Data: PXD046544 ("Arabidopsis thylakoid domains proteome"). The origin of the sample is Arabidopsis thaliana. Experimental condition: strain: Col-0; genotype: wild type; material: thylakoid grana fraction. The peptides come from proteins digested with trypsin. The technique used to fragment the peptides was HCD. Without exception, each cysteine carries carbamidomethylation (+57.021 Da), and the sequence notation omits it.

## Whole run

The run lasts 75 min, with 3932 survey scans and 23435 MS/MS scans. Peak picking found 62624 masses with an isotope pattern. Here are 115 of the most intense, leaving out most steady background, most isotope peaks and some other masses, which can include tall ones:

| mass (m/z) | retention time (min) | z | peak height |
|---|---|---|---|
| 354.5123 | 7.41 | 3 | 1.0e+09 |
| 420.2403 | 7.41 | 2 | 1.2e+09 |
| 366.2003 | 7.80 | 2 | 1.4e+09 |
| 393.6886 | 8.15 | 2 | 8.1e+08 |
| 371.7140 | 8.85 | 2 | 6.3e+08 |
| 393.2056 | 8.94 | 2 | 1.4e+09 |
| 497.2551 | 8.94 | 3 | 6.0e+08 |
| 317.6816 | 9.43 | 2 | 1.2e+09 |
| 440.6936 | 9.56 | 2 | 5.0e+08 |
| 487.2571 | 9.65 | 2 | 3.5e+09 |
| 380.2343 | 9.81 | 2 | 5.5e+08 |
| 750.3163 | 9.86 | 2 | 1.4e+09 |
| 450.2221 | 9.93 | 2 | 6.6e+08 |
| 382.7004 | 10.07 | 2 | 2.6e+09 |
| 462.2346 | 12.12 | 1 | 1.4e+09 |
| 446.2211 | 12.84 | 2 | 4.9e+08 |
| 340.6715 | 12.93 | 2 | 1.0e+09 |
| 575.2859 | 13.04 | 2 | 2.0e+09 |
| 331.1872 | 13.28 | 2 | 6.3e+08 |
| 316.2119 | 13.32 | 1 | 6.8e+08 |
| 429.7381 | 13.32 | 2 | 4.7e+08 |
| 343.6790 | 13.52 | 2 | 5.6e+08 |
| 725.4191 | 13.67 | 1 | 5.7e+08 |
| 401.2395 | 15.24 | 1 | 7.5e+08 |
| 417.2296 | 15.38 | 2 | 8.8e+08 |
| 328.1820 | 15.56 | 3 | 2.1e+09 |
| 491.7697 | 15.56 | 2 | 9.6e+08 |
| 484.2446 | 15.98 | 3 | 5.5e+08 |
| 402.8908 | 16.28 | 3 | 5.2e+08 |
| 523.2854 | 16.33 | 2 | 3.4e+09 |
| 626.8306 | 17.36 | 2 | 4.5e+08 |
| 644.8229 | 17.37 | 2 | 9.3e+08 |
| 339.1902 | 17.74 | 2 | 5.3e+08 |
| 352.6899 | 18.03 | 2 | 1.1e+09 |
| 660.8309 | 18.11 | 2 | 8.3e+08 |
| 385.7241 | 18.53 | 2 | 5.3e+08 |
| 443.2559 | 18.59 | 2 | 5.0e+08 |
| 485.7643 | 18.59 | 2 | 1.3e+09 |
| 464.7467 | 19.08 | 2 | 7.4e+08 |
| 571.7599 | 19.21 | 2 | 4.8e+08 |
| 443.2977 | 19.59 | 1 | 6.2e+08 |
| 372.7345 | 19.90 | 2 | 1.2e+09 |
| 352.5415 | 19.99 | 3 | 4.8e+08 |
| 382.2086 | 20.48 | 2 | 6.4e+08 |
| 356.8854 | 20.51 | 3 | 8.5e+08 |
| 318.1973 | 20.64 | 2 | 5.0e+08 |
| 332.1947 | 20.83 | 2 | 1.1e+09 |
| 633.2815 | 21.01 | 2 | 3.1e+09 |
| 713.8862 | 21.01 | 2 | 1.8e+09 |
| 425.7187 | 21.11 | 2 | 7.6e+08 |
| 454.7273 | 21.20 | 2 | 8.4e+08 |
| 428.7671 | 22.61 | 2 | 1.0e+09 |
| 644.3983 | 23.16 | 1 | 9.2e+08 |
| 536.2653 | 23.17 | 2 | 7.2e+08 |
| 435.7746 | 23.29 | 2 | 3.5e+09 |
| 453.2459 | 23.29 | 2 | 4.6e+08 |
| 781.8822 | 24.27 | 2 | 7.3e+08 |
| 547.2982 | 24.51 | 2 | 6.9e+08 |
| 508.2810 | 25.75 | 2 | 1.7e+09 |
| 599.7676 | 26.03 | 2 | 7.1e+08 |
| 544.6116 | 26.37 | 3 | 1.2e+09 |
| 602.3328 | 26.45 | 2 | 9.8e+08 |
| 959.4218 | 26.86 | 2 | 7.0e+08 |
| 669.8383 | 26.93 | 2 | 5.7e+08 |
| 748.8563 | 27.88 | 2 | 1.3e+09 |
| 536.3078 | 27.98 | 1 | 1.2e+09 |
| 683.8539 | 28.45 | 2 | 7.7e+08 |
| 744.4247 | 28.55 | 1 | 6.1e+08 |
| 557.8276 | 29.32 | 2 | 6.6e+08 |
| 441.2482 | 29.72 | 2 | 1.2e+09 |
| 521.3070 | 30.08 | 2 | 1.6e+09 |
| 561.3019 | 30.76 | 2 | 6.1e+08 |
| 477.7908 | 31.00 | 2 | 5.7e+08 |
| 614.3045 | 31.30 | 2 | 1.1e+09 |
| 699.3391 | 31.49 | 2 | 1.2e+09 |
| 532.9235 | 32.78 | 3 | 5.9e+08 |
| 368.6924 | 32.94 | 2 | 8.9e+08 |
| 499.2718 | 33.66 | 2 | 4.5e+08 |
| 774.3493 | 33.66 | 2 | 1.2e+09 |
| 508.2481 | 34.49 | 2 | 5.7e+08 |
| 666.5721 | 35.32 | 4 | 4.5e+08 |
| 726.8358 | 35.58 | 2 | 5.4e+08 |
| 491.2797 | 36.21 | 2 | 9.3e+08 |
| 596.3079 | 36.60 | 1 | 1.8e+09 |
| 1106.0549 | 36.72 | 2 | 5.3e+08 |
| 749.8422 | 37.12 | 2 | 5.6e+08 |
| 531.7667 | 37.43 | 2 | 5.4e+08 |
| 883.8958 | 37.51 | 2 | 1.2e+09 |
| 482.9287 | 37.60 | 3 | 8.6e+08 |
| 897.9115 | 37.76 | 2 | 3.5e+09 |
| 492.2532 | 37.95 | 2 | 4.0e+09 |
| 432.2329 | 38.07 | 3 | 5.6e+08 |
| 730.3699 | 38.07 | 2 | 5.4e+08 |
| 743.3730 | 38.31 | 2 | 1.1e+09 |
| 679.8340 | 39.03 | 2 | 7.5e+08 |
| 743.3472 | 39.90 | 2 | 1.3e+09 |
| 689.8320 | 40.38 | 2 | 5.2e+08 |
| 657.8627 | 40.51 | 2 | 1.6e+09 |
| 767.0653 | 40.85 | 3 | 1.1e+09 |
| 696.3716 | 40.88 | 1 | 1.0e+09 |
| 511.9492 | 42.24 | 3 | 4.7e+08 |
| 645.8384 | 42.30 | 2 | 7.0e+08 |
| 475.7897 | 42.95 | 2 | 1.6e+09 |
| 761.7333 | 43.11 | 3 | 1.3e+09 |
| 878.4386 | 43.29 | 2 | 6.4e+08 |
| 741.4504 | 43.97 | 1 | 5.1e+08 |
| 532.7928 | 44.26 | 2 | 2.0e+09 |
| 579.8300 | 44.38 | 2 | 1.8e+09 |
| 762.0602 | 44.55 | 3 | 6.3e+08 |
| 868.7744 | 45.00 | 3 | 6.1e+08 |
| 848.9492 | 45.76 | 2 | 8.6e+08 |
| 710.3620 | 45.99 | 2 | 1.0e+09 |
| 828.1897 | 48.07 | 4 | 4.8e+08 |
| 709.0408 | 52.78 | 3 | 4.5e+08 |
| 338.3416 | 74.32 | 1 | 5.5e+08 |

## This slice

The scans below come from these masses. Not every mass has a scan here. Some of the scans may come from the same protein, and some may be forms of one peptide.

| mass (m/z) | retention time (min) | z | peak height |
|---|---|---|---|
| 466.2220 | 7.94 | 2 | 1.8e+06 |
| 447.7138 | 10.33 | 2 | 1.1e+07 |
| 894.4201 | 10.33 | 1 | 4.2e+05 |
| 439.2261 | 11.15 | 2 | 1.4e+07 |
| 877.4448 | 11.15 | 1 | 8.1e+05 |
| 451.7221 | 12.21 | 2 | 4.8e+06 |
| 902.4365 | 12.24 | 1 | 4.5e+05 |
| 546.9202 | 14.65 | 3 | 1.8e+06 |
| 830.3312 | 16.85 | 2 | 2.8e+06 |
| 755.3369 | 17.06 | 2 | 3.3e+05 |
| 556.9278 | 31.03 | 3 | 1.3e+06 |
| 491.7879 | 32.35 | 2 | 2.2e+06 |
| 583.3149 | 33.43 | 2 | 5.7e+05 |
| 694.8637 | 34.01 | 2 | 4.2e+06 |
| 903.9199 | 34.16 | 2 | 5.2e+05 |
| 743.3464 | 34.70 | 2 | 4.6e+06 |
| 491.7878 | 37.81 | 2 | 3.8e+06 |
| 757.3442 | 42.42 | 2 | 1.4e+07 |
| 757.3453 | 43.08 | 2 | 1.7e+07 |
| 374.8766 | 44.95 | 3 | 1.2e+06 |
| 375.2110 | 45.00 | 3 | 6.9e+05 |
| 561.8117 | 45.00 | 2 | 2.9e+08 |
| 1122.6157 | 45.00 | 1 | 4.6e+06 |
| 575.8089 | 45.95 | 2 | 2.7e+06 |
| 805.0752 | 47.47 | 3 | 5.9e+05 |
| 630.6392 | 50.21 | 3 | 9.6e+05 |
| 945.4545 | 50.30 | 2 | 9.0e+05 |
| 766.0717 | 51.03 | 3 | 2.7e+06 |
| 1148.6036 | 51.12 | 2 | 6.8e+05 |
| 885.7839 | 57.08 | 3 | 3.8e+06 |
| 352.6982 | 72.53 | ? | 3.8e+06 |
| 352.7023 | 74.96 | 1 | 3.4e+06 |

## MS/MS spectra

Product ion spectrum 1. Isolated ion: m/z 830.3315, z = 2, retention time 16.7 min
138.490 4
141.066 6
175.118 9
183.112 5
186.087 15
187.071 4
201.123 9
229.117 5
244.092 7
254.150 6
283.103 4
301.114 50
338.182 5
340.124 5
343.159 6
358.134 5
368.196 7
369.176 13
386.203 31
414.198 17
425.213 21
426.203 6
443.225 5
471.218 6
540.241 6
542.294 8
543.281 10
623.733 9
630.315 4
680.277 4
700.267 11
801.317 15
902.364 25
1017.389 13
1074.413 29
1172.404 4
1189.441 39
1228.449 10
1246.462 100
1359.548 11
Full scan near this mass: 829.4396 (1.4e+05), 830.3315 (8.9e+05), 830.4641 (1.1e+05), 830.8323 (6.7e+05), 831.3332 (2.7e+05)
Fragment matches: 175.12 -> y1 +R | 338.18 -> y2 +Y | 425.21 -> y3 +S | 540.24 -> y4 +D | 700.27 -> y5 +C | 801.32 -> y6 +T | 902.36 -> y7 +T | 1017.39 -> y8 +D | 1074.41 -> y9 +G | 1189.44 -> y10 +N[+0.9840] | 1246.46 -> y11 +G | 623.73 -> y11 2+ | 1359.55 -> y12 +L | 680.28 -> y12 2+ | 186.09 -> b3 +GGA | 301.11 -> b4 +D | 414.20 -> b5 +L | 471.22 -> b6 +G | 1172.40 -> y10-NH3 | 1228.45 -> y11-H2O | 283.10 -> b4-H2O | 386.20 -> a5 | 443.23 -> a6 | 187.07 -> int AD | 201.12 -> int DL-CO | 229.12 -> int DL | 244.09 -> int GAD | 343.16 -> int LGN[+0.9840]G
Candidate peptides:
* GGADLGN[+0.9840]GDTTCDSYR: almost certain, 99%

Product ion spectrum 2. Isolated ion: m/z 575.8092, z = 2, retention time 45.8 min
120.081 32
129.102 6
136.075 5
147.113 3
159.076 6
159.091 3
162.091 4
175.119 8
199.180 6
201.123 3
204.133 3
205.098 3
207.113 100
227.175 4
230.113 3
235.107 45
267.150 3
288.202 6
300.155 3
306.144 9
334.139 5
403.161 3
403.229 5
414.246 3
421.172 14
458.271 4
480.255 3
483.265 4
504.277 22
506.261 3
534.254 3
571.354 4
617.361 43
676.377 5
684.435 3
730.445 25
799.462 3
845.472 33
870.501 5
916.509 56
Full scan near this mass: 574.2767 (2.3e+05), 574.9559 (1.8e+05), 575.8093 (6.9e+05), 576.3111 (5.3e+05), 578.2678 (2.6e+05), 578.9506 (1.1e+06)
Fragment matches: 175.12 -> y1 +R | 288.20 -> y2 +I | 403.23 -> y3 +S[+27.9949] | 504.28 -> y4 +T | 617.36 -> y5 +I | 730.45 -> y6 +I | 845.47 -> y7 +D | 916.51 -> y8 +A | 235.11 -> b2 +SF | 306.14 -> b3 +A | 421.17 -> b4 +D | 534.25 -> b5 +I | 403.16 -> b4-H2O | 207.11 -> a2 | 506.26 -> a5 | 199.18 -> int II-CO | 227.18 -> int II | 300.16 -> int ADI | 334.14 -> int FAD | 120.08 -> imm. F
Candidate peptides:
* SFADIITS[+27.9949]IR: highly likely, 90%

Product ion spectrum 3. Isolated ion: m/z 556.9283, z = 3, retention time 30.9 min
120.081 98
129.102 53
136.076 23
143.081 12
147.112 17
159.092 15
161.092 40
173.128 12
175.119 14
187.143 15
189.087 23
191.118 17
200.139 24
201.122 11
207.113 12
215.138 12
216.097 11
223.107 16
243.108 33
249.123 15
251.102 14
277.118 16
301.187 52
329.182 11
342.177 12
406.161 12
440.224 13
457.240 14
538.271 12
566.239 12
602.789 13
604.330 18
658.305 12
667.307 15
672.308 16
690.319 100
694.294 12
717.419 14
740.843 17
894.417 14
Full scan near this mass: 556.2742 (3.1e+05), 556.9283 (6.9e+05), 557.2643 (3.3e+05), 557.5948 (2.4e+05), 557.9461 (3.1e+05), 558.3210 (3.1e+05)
Fragment matches: 175.12 -> y1 +R | 690.32 -> y6 | 538.27 -> y9 2+ +WAK | 602.79 -> y10 2+ +E | 667.31 -> y11 2+ +E | 740.84 -> y12 2+ +F | 189.09 -> b2 +TS | 672.31 -> y6-H2O | 658.31 -> y11-H2O 2+ | 161.09 -> a2 | 200.14 -> int AK | 120.08 -> imm. F | 159.09 -> imm. W
Candidate peptides:
* TSFEEWAKSGHFSR: about even, 40%

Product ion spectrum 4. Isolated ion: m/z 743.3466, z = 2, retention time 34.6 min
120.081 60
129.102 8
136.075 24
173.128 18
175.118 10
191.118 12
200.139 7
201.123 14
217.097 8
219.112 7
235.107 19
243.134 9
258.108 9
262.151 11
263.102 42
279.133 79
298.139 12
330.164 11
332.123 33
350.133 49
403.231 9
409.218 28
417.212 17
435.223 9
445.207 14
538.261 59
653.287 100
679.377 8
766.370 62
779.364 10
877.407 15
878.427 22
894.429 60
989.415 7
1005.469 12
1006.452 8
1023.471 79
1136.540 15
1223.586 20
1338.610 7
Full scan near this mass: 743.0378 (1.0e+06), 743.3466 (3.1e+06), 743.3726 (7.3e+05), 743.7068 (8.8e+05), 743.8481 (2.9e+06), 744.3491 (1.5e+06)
Fragment matches: 175.12 -> y1 +R | 262.15 -> y2 +S | 409.22 -> y3 +F | 538.26 -> y4 +E | 653.29 -> y5 +D | 766.37 -> y6 +L | 894.43 -> y7 +Q | 1023.47 -> y8 +E | 1223.59 -> y10 +SL | 1338.61 -> y11 +D | 263.10 -> b2 +FD | 350.13 -> b3 +S | 877.41 -> y7-NH3 | 1005.47 -> y8-H2O | 1006.45 -> y8-NH3 | 332.12 -> b3-H2O | 445.21 -> b4-H2O | 235.11 -> a2 | 173.13 -> int SL-CO | 201.12 -> int SL | 243.13 -> int LE | 258.11 -> int EQ | 330.16 -> int SLE | 120.08 -> imm. F
Candidate peptides:
* FDSLEQLDEFSR: almost certain, 99%

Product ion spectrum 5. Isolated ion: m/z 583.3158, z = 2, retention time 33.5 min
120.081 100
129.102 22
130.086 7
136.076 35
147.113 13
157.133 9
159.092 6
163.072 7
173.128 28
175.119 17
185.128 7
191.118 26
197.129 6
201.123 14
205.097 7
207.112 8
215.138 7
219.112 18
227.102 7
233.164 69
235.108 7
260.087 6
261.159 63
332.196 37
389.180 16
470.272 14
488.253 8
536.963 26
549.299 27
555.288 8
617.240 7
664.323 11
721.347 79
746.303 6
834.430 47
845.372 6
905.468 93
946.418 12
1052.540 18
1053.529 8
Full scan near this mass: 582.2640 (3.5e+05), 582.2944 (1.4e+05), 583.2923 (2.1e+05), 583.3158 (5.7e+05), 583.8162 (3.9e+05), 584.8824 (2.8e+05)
Fragment matches: 175.12 -> y1 +R | 549.30 -> y5 | 664.32 -> y6 +D | 721.35 -> y7 +G | 834.43 -> y8 +L | 905.47 -> y9 +A | 1052.54 -> y10 +F | 261.16 -> b2 +IF | 332.20 -> b3 +A | 233.16 -> a2 | 157.13 -> int AL-CO | 173.13 -> int SL-CO | 185.13 -> int AL | 191.12 -> int FA-CO | 201.12 -> int SL | 219.11 -> int FA | 260.09 -> int GDS | 120.08 -> imm. F
Candidate peptides:
* IFALGDSSSLR: almost certain, 99%

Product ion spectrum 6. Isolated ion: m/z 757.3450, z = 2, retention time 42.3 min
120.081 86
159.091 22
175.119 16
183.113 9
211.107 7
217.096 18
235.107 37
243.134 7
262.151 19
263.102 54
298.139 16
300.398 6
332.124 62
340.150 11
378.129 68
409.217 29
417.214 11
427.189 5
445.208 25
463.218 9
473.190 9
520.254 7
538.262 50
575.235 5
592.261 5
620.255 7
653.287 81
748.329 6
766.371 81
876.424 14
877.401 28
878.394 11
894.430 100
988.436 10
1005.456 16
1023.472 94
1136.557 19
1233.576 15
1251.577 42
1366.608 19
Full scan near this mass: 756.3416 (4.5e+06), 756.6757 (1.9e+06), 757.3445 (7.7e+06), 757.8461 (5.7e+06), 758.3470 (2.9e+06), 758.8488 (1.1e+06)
Against scan 4, this peptide measures about 28.00 Da heavier. Recurring here: that scan's y1, y2, y3, y4, y5, y6, y7 and y8. Moved by the same mass: that scan's b3 to 378.13, y10 to 1251.58, y11 to 1366.61.
Fragment matches: 175.12 -> y1 +R | 262.15 -> y2 +S | 409.22 -> y3 +F | 538.26 -> y4 +E | 653.29 -> y5 +D | 766.37 -> y6 +L | 894.43 -> y7 +Q | 1023.47 -> y8 +E | 1136.56 -> y9 +L | 1251.58 -> y10 +S[+27.9949] | 1366.61 -> y11 +D | 263.10 -> b2 +FD | 378.13 -> b3 +S[+27.9949] | 620.26 -> b5 +LE | 520.25 -> y4-H2O | 876.42 -> y7-H2O | 877.40 -> y7-NH3 | 1005.46 -> y8-H2O | 1233.58 -> y10-H2O | 235.11 -> a2 | 592.26 -> a5 | 243.13 -> int LE | 473.19 -> int DS[+27.9949]LE | 120.08 -> imm. F
Candidate peptides:
* FDS[+27.9949]LEQLDEFSR: highly likely, 90%

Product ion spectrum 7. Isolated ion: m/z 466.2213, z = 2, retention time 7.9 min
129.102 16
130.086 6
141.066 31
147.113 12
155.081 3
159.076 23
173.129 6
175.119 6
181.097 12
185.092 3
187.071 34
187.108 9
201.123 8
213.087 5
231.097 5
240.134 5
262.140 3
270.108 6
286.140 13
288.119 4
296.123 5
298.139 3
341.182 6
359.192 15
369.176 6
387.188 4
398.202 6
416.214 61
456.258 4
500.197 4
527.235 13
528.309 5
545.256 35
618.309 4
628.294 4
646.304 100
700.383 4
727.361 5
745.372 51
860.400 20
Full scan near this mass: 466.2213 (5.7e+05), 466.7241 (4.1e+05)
Fragment matches: 147.11 -> y1 +K | 262.14 -> y2 +D | 359.19 -> y3 +P | 416.21 -> y4 +G | 545.26 -> y5 +E | 646.30 -> y6 +T | 745.37 -> y7 +V | 860.40 -> y8 +D | 187.07 -> b2 +AD | 286.14 -> b3 +V | 387.19 -> b4 +T | 129.10 -> y1-H2O | 130.09 -> y1-NH3 | 341.18 -> y3-H2O | 398.20 -> y4-H2O | 628.29 -> y6-H2O | 727.36 -> y7-H2O | 369.18 -> b4-H2O | 159.08 -> a2 | 155.08 -> int GP | 173.13 -> int VT-CO | 185.09 -> int PD-CO | 201.12 -> int VT | 213.09 -> int PD | 231.10 -> int TE | 270.11 -> int GPD | 288.12 -> int TEG
Candidate peptides:
* ADVTEGPDK: almost certain, 99%

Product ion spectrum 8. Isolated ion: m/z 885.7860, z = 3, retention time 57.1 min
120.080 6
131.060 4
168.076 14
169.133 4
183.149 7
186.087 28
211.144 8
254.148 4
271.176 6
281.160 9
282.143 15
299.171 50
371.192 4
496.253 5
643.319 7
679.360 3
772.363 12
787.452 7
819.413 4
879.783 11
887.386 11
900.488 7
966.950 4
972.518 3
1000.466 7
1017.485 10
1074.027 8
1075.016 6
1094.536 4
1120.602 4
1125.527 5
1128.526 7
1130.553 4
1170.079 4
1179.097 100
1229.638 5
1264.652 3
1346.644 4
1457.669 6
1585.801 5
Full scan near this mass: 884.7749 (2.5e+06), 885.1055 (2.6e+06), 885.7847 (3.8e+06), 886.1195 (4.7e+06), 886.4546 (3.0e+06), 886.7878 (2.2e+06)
Fragment matches: 496.25 -> y4 | 643.32 -> y5 +F | 772.36 -> y6 +E | 887.39 -> y7 +D | 1000.47 -> y8 +L | 1128.53 -> y9 +Q | 1457.67 -> y12 +SLE | 966.95 -> y16 2+ | 1017.49 -> y17 2+ +T | 1074.03 -> y18 2+ +I | 1130.55 -> y19 2+ +L | 1179.10 -> y20 2+ +P | 186.09 -> b2 +QG | 299.17 -> b3 +I | 1170.08 -> y20-H2O 2+ | 168.08 -> b2-H2O | 281.16 -> b3-H2O | 282.14 -> b3-NH3 | 271.18 -> a3 | 879.78 -> precursor-H2O 3+ | 183.15 -> int IP-CO | 211.14 -> int IP | 371.19 -> int LEQ | 120.08 -> imm. F
Candidate peptides:
* QGIPLITGRFDSLEQLDEFSRSF: almost certain, 99%

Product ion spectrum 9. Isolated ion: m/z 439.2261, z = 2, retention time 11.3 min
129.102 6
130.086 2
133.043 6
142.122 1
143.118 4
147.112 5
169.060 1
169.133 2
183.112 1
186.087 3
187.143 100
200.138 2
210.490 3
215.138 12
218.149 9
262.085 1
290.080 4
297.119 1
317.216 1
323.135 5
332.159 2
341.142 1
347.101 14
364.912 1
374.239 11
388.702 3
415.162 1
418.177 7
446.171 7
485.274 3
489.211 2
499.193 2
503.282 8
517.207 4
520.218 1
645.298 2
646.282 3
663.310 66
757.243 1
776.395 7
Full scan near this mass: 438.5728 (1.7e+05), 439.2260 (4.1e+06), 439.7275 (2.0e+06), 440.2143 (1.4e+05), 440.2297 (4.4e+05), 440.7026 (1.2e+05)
Fragment matches: 147.11 -> y1 +K | 218.15 -> y2 +A | 317.22 -> y3 +V | 374.24 -> y4 +G | 503.28 -> y5 +E | 663.31 -> y6 +C | 332.16 -> y6 2+ | 776.40 -> y7 +L | 388.70 -> y7 2+ | 215.14 -> b2 +TL | 129.10 -> y1-H2O | 130.09 -> y1-NH3 | 200.14 -> y2-H2O | 485.27 -> y5-H2O | 645.30 -> y6-H2O | 646.28 -> y6-NH3 | 187.14 -> a2 | 262.09 -> int CE-CO | 290.08 -> int CE | 347.10 -> int CEG | 446.17 -> int CEGV | 133.04 -> imm. C(cam)
Candidate peptides:
* TLCEGVAK: almost certain, 99%

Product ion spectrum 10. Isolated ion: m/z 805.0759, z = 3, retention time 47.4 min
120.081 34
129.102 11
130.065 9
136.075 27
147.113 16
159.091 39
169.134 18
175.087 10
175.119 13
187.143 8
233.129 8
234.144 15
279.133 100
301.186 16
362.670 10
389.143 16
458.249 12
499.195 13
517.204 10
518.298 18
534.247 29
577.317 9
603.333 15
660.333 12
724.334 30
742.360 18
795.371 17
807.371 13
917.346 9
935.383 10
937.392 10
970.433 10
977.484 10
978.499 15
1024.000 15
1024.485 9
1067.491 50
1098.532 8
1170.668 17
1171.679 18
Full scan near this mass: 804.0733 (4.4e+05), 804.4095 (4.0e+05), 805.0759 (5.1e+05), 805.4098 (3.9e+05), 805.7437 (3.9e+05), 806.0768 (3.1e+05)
Fragment matches: 147.11 -> y1 +K | 234.14 -> y2 +S | 577.32 -> y5 +TLE | 807.37 -> y7 +DD | 970.43 -> y8 +Y | 1067.49 -> y9 +P | 534.25 -> y9 2+ | 1024.00 -> y16 2+ | 129.10 -> y1-H2O | 120.08 -> imm. F | 136.08 -> imm. Y | 159.09 -> imm. W
Candidate peptides:
* IGPVM[+15.9949]ITRW[+15.9949]FLPYDDTLESK: less likely, 35%

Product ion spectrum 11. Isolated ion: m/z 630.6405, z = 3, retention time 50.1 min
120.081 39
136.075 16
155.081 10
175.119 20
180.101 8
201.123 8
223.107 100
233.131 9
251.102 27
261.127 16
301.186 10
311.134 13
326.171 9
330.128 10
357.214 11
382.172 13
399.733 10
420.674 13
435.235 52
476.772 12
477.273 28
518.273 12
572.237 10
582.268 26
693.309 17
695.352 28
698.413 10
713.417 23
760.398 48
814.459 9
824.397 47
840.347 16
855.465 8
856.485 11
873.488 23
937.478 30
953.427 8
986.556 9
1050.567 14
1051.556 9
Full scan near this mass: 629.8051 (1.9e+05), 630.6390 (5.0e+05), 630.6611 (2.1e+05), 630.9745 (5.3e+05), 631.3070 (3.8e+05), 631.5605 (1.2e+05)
Fragment matches: 175.12 -> y1 +R | 435.24 -> y3 +PY | 582.27 -> y4 +M[+15.9949] | 695.35 -> y5 +L | 824.40 -> y6 +E | 937.48 -> y7 +L | 1050.57 -> y8 +I | 251.10 -> b2 +SY | 693.31 -> b6 | 840.35 -> b7 +M[+15.9949] | 953.43 -> b8 +I | 518.27 -> y4-CH4SO | 760.40 -> y6-CH4SO | 873.49 -> y7-CH4SO | 223.11 -> a2 | 233.13 -> int LM[+15.9949]-CO | 261.13 -> int LM[+15.9949] | 330.13 -> int EEA | 136.08 -> imm. Y
Candidate peptides:
* SYEEALM[+15.9949]ILELM[+15.9949]PYR: almost certain, 99%

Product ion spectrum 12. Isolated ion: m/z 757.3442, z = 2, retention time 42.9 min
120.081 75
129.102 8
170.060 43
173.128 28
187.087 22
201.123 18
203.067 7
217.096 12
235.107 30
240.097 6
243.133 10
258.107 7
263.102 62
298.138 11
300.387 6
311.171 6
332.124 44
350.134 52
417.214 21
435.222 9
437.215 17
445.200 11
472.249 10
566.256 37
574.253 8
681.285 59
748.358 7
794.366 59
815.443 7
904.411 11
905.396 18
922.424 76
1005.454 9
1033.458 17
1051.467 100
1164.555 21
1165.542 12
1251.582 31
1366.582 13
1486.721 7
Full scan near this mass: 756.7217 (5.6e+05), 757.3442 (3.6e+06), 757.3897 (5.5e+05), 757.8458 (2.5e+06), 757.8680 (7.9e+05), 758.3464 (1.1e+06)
Against scan 4, this peptide measures about 28.00 Da heavier. Shared peaks include that scan's b2 and b3. Shifted by that mass: that scan's y3 to 437.22, y4 to 566.26, y5 to 681.29, y6 to 794.37, y7 to 922.42.
Fragment matches: 437.22 -> y3 +FS[+27.9949]R | 566.26 -> y4 +E | 681.29 -> y5 +D | 794.37 -> y6 +L | 922.42 -> y7 +Q | 1051.47 -> y8 +E | 1164.56 -> y9 +L | 1251.58 -> y10 +S | 263.10 -> b2 +FD | 350.13 -> b3 +S | 904.41 -> y7-H2O | 905.40 -> y7-NH3 | 1033.46 -> y8-H2O | 332.12 -> b3-H2O | 574.25 -> b5-H2O | 235.11 -> a2 | 173.13 -> int SL-CO | 201.12 -> int SL | 203.07 -> int DS | 240.10 -> int EQ-H2O | 243.13 -> int LE | 258.11 -> int EQ | 120.08 -> imm. F
Candidate peptides:
* FDSLEQLDEFS[+27.9949]R: highly likely, 85%

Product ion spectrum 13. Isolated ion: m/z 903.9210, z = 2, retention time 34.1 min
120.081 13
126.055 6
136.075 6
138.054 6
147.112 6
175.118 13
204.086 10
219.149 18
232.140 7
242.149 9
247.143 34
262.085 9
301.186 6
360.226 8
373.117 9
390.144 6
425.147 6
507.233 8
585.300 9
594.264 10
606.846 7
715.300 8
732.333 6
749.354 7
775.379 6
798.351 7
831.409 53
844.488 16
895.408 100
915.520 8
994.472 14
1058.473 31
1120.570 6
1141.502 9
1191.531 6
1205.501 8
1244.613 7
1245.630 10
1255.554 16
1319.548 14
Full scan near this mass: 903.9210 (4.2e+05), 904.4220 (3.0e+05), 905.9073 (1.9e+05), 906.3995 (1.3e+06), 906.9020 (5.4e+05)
Fragment matches: 175.12 -> y1 +R | 232.14 -> y2 +G | 507.23 -> y5 +GAM[+15.9949] | 594.26 -> y6 +S | 798.35 -> y8 +GF | 895.41 -> y9 +P | 1058.47 -> y10 +Y | 1205.50 -> y11 +M[+15.9949] | 1319.55 -> y12 +N | 247.14 -> b2 +VF | 360.23 -> b3 +L | 749.35 -> b6 +QNM[+15.9949] | 831.41 -> y9-CH4SO | 994.47 -> y10-CH4SO | 1141.50 -> y11-CH4SO | 1255.55 -> y12-CH4SO | 715.30 -> y13-H2O 2+ | 585.30 -> b5-NH3 | 732.33 -> b6-NH3 | 219.15 -> a2 | 242.15 -> int LQ | 262.09 -> int NM[+15.9949] | 390.14 -> int QNM[+15.9949] | 425.15 -> int NM[+15.9949]Y | 120.08 -> imm. F | 136.08 -> imm. Y
Candidate peptides:
* VFLQNM[+15.9949]YPGFSGAM[+15.9949]GR: almost certain, 99%

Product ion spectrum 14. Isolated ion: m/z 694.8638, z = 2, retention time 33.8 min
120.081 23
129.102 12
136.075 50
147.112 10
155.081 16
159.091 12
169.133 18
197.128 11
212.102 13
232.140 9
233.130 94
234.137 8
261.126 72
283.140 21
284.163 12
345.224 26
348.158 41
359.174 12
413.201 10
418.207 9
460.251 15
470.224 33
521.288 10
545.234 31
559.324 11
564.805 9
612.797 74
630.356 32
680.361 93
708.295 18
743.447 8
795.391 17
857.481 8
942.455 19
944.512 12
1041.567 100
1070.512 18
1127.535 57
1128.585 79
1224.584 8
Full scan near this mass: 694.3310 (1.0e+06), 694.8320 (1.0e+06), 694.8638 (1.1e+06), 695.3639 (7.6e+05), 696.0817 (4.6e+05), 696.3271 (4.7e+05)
Fragment matches: 232.14 -> y2 +GR | 345.22 -> y3 +I | 460.25 -> y4 +D | 559.32 -> y5 +V | 630.36 -> y6 +A | 743.45 -> y7 +I | 857.48 -> y8 +N | 944.51 -> y9 +S | 1041.57 -> y10 +P | 521.29 -> y10 2+ | 564.81 -> y11 2+ +S | 261.13 -> b2 +M[+15.9949]I | 348.16 -> b3 +S | 197.13 -> b2-CH4SO | 233.13 -> a2
Candidate peptides:
* M[+15.9949]ISPSNIAVDIGR: almost certain, 99%

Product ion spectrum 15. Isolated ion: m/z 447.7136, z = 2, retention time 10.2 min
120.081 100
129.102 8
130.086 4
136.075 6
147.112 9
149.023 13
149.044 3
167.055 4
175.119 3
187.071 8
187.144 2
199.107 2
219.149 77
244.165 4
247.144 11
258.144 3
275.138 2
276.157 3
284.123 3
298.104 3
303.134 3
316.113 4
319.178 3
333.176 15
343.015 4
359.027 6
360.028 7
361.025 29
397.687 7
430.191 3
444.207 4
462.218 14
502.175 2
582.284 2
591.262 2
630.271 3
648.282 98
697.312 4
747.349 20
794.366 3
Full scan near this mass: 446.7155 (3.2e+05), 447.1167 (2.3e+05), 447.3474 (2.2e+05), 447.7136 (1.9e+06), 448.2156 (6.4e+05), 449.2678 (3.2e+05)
Fragment matches: 147.11 -> y1 +K | 276.16 -> y2 +E | 333.18 -> y3 +G | 462.22 -> y4 +E | 591.26 -> y5 +E | 648.28 -> y6 +G | 747.35 -> y7 +V | 247.14 -> b2 +FV | 129.10 -> y1-H2O | 130.09 -> y1-NH3 | 258.14 -> y2-H2O | 444.21 -> y4-H2O | 630.27 -> y6-H2O | 219.15 -> a2 | 187.07 -> int GE | 298.10 -> int GEE-H2O | 316.11 -> int GEE | 120.08 -> imm. F
Candidate peptides:
* FVGEEGEK: almost certain, 99%

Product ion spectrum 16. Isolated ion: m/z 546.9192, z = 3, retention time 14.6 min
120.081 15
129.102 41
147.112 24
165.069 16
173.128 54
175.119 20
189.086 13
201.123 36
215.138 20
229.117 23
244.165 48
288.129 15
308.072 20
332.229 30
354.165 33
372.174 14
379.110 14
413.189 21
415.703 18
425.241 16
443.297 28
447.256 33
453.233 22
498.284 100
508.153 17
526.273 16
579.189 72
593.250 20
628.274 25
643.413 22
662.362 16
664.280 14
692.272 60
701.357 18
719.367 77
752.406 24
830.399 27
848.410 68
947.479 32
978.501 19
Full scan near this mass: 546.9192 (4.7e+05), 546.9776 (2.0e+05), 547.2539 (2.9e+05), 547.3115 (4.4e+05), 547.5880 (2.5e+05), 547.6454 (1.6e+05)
Fragment matches: 147.11 -> y1 +K | 332.23 -> y3 +GK | 447.26 -> y4 +N[+0.9840] | 719.37 -> y7 +GSQ | 848.41 -> y8 +E | 947.48 -> y9 +V | 308.07 -> b2 +M[+15.9949]C | 379.11 -> b3 +A | 508.15 -> b4 +E | 579.19 -> b5 +A | 692.27 -> b6 +I | 129.10 -> y1-H2O | 701.36 -> y7-H2O | 830.40 -> y8-H2O | 415.70 -> y8-H2O 2+ | 628.27 -> b6-CH4SO | 664.28 -> a6 | 201.12 -> int VE-CO | 229.12 -> int VE
Candidate peptides:
* M[+15.9949]CAEAIVEGSQN[+0.9840]GKK: almost certain, 98%

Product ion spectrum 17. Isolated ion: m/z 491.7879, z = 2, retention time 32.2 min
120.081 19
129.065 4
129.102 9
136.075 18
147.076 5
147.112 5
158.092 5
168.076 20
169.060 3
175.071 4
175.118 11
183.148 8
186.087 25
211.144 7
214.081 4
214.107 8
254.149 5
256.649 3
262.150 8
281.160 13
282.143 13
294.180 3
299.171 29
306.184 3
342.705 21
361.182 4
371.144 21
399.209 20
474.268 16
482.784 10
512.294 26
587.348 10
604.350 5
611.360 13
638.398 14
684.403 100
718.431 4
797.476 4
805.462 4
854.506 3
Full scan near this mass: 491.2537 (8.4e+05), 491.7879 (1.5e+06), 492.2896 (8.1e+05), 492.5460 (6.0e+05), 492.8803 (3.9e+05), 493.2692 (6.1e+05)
Relative to scan 8, this peptide measures about 1672.77 Da lighter. Recurring here: scan 8's b2 and b3. Moved by the same mass, divided by the ion's charge: that scan's y20 2+ to 342.71 (y6 2+ here).
Fragment matches: 175.12 -> y1 +R | 361.18 -> y3 +T[+27.9949]G | 474.27 -> y4 +I | 587.35 -> y5 +L | 294.18 -> y5 2+ | 684.40 -> y6 +P | 342.71 -> y6 2+ | 797.48 -> y7 +I | 854.51 -> y8 +G | 186.09 -> b2 +QG | 299.17 -> b3 +I | 168.08 -> b2-H2O | 169.06 -> b2-NH3 | 281.16 -> b3-H2O | 282.14 -> b3-NH3 | 158.09 -> a2 | 482.78 -> precursor-H2O 2+ | 183.15 -> int IP-CO | 211.14 -> int IP
Candidate peptides:
* QGIPLIT[+27.9949]GR: highly likely, 90%

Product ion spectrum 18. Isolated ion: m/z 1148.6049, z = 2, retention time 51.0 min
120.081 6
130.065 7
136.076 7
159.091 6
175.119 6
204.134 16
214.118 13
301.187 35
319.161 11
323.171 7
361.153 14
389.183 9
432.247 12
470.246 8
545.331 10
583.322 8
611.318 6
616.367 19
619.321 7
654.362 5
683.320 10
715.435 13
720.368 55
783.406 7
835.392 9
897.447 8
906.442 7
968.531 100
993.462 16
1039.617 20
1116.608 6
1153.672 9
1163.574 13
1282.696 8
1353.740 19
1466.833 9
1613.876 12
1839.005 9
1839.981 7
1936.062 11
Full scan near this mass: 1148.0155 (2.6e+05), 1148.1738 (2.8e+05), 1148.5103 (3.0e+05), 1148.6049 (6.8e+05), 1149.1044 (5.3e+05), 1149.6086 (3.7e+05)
Fragment matches: 204.13 -> y2 +GK | 319.16 -> y3 +D | 432.25 -> y4 +L | 545.33 -> y5 +L | 616.37 -> y6 +A | 715.44 -> y7 +V | 1039.62 -> y10 +PQV | 1153.67 -> y11 +N | 1282.70 -> y12 +E | 1353.74 -> y13 +A | 1466.83 -> y14 +I | 1613.88 -> y15 +F | 1839.01 -> y18 +PGA | 1936.06 -> y19 +P | 968.53 -> y19 2+ | 214.12 -> b2 +VN | 361.15 -> b3 +M[+15.9949] | 683.32 -> b7 | 619.32 -> b7-CH4SO | 1116.61 -> precursor-CH4SO 2+ | 323.17 -> int PPGA | 583.32 -> int PPGAFI | 120.08 -> imm. F
Candidate peptides:
* VNM[+15.9949]PPGAFIAENPQVVALLDGK: almost certain, 99%

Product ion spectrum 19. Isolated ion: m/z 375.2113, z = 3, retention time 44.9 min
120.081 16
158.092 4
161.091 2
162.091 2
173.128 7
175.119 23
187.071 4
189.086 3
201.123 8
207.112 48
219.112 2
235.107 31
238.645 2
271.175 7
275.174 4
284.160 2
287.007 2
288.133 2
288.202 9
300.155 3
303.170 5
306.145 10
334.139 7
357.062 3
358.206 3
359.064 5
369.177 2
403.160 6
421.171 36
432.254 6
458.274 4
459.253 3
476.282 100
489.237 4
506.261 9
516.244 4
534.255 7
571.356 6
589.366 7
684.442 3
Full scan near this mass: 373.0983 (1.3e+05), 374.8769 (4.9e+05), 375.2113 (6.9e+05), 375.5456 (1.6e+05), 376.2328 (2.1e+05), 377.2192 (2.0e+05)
Fragment matches: 175.12 -> y1 +R | 288.20 -> y2 +I | 476.28 -> y4 +TS | 238.65 -> y4 2+ | 589.37 -> y5 +I | 235.11 -> b2 +SF | 306.15 -> b3 +A | 421.17 -> b4 +D | 534.26 -> b5 +I | 158.09 -> y1-NH3 | 271.18 -> y2-NH3 | 358.21 -> y3-NH3 | 458.27 -> y4-H2O | 459.25 -> y4-NH3 | 571.36 -> y5-H2O | 684.44 -> y6-H2O | 288.13 -> b3-H2O | 403.16 -> b4-H2O | 516.24 -> b5-H2O | 207.11 -> a2 | 506.26 -> a5 | 161.09 -> int TS-CO | 173.13 -> int SI-CO | 187.07 -> int AD | 189.09 -> int TS | 201.12 -> int SI | 219.11 -> int FA | 300.16 -> int ADI | 334.14 -> int FAD | 120.08 -> imm. F
Candidate peptides:
* SFADIITSIR selected as M+1: almost certain, 99%

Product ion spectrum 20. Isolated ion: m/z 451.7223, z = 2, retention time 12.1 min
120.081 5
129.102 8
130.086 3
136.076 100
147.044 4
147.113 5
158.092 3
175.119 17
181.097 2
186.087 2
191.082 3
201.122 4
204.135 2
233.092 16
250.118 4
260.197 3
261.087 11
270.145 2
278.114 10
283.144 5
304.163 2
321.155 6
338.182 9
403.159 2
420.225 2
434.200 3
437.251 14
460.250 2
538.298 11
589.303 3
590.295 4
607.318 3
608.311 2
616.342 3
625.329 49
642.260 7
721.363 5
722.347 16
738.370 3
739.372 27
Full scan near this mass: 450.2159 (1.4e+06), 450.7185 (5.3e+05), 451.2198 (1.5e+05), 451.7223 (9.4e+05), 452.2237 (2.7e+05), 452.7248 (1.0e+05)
Fragment matches: 175.12 -> y1 +R | 338.18 -> y2 +Y | 437.25 -> y3 +V | 538.30 -> y4 +T | 625.33 -> y5 +S | 739.37 -> y6 +N | 278.11 -> b2 +YN | 158.09 -> y1-NH3 | 321.16 -> y2-NH3 | 420.23 -> y3-NH3 | 607.32 -> y5-H2O | 304.16 -> y5-H2O 2+ | 721.36 -> y6-H2O | 722.35 -> y6-NH3 | 261.09 -> b2-NH3 | 250.12 -> a2 | 201.12 -> int TV | 136.08 -> imm. Y
Candidate peptides:
* YNSTVYR: almost certain, 99%

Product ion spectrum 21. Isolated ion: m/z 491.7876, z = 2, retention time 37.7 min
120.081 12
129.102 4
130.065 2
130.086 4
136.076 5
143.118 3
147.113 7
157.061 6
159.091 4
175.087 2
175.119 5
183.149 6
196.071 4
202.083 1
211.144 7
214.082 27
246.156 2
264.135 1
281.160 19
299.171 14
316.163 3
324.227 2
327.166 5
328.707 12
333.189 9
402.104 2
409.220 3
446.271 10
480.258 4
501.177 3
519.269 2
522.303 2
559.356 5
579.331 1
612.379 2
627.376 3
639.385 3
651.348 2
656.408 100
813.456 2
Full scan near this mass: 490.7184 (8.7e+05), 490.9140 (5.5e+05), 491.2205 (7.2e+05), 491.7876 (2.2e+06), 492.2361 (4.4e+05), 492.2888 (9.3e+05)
Fragment matches: 175.12 -> y1 +R | 333.19 -> y3 +TG | 446.27 -> y4 +I | 559.36 -> y5 +L | 656.41 -> y6 +P | 328.71 -> y6 2+ | 157.06 -> b1 +[+27.9949]-Q | 214.08 -> b2 +G | 327.17 -> b3 +I | 316.16 -> y3-NH3 | 639.39 -> y6-NH3 | 196.07 -> b2-H2O | 299.17 -> a3 | 183.15 -> int IP-CO | 211.14 -> int IP | 324.23 -> int IPL
Candidate peptides:
* [+27.9949]-QGIPLITGR: highly likely, 90%

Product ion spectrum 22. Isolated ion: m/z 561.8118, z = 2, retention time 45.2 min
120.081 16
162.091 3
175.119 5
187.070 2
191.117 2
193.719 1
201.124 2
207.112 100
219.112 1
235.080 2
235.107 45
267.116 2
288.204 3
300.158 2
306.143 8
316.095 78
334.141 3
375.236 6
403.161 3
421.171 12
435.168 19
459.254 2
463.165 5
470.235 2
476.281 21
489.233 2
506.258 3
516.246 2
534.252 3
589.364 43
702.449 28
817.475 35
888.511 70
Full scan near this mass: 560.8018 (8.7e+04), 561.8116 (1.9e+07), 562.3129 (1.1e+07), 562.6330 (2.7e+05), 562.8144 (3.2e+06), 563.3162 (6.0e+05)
Against scan 2, the neutral mass is about 27.99 Da lighter. The peaks in common include that scan's b2, b3, b4, b5, y1 and y2. Moved by the same mass: scan 2's y3 to 375.24, y4 to 476.28, y5 to 589.36, y6 to 702.45, y7 to 817.48.
Fragment matches: 175.12 -> y1 +R | 288.20 -> y2 +I | 375.24 -> y3 +S | 476.28 -> y4 +T | 589.36 -> y5 +I | 702.45 -> y6 +I | 817.48 -> y7 +D | 888.51 -> y8 +A | 235.11 -> b2 +SF | 306.14 -> b3 +A | 421.17 -> b4 +D | 534.25 -> b5 +I | 459.25 -> y4-NH3 | 403.16 -> b4-H2O | 516.25 -> b5-H2O | 207.11 -> a2 | 506.26 -> a5 | 187.07 -> int AD | 191.12 -> int FA-CO | 201.12 -> int SI | 219.11 -> int FA | 334.14 -> int FAD | 120.08 -> imm. F
Candidate peptides:
* SFADIITSIR: almost certain, 99%

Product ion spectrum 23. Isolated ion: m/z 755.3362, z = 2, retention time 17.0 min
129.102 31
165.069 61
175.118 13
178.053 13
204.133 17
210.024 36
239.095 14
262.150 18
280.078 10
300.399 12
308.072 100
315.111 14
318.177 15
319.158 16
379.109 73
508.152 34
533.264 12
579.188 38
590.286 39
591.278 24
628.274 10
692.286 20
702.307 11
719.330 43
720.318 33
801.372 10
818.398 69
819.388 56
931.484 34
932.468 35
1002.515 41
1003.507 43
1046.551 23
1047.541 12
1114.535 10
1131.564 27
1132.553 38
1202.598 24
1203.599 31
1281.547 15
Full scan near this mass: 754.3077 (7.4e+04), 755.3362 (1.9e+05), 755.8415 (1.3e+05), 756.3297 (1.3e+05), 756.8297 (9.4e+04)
Compared with scan 16, the neutral mass is about 129.08 Da lighter. Shared peaks include scan 16's b2, b3, b4 and b5. Moved by the same mass: that scan's y4 to 318.18 (y3 here), y7 to 590.29 (y6 here), y8 to 719.33 (y7 here), y9 to 818.40 (y8 here).
Fragment matches: 204.13 -> y2 +GK | 318.18 -> y3 +N | 533.26 -> y5 +SQ | 590.29 -> y6 +G | 719.33 -> y7 +E | 818.40 -> y8 +V | 931.48 -> y9 +I | 1002.52 -> y10 +A | 1131.56 -> y11 +E | 1202.60 -> y12 +A | 308.07 -> b2 +M[+15.9949]C | 379.11 -> b3 +A | 508.15 -> b4 +E | 579.19 -> b5 +A | 129.10 -> y1-H2O | 702.31 -> y7-NH3 | 801.37 -> y8-NH3 | 1114.54 -> y11-NH3 | 315.11 -> b3-CH4SO | 628.27 -> b6-CH4SO | 280.08 -> a2 | 1203.60 -> y12 isotope
Candidate peptides:
* M[+15.9949]CAEAIVEGSQNGK: almost certain, 99%

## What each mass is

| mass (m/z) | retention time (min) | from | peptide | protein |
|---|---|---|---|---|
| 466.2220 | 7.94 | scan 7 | ADVTEGPDK | At2g34460 |
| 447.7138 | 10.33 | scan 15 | FVGEEGEK | CYP74A |
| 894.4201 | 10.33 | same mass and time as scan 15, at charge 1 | FVGEEGEK | CYP74A |
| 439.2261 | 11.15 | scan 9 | TLCEGVAK | PMDH2 |
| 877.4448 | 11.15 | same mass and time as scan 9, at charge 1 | TLCEGVAK | PMDH2 |
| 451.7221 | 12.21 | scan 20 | YNSTVYR | CYP74A |
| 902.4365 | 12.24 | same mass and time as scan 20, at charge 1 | YNSTVYR | CYP74A |
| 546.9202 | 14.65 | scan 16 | M[+15.9949]CAEAIVEGSQN[+0.9840]GKK | CHLP |
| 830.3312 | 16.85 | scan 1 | GGADLGN[+0.9840]GDTTCDSYR | TGG2 |
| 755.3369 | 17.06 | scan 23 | M[+15.9949]CAEAIVEGSQNGK | CHLP |
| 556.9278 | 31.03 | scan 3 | TSFEEWAKSGHFSR (only a guess) | - |
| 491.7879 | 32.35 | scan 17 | QGIPLIT[+27.9949]GR | psbE |
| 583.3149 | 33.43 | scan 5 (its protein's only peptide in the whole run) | IFALGDSSSLR | NDC1 (rests on one peptide) |
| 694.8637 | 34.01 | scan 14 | M[+15.9949]ISPSNIAVDIGR | CHLP |
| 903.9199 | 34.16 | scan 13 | VFLQNM[+15.9949]YPGFSGAM[+15.9949]GR | LLP |
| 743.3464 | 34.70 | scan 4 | FDSLEQLDEFSR | psbE |
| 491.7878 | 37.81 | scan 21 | [+27.9949]-QGIPLITGR | psbE |
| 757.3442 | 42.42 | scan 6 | FDS[+27.9949]LEQLDEFSR | psbE |
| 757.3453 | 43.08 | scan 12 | FDSLEQLDEFS[+27.9949]R | psbE |
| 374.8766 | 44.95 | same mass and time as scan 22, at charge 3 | SFADIITSIR | psbE |
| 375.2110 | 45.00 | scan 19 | SFADIITSIR selected as M+1 | psbE |
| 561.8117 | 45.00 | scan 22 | SFADIITSIR | psbE |
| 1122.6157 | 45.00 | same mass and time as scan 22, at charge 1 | SFADIITSIR | psbE |
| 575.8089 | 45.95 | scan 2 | SFADIITS[+27.9949]IR | psbE |
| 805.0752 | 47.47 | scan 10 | IGPVM[+15.9949]ITRW[+15.9949]FLPYDDTLESK (only a guess) | TGG2, if the peptide is right |
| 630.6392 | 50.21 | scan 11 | SYEEALM[+15.9949]ILELM[+15.9949]PYR | rpl22 |
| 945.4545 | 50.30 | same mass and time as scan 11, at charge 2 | SYEEALM[+15.9949]ILELM[+15.9949]PYR | rpl22 |
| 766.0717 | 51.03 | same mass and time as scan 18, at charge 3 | VNM[+15.9949]PPGAFIAENPQVVALLDGK | CYP74A |
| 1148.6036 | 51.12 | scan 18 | VNM[+15.9949]PPGAFIAENPQVVALLDGK | CYP74A |
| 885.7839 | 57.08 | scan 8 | QGIPLITGRFDSLEQLDEFSRSF | psbE |
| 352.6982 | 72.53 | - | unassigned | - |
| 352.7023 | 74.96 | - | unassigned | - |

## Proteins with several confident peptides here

- Scans 2, 4, 6, 8, 12, 17, 19, 21 and 22: 4 peptides of Cytochrome b559 subunit alpha (psbE, P56779). These scans cover residues 9-18 and 61-83 of its 83 residues.
- Scans 14, 16 and 23: 3 peptides of Geranylgeranyl diphosphate reductase, chloroplastic (CHLP, Q9CA67). These scans cover residues 122-134 and 355-369 of its 467 residues.
- Scans 15, 18 and 20: 3 peptides of Allene oxide synthase, chloroplastic (CYP74A, Q96242). These scans cover residues 92-120 and 441-448 of its 518 residues.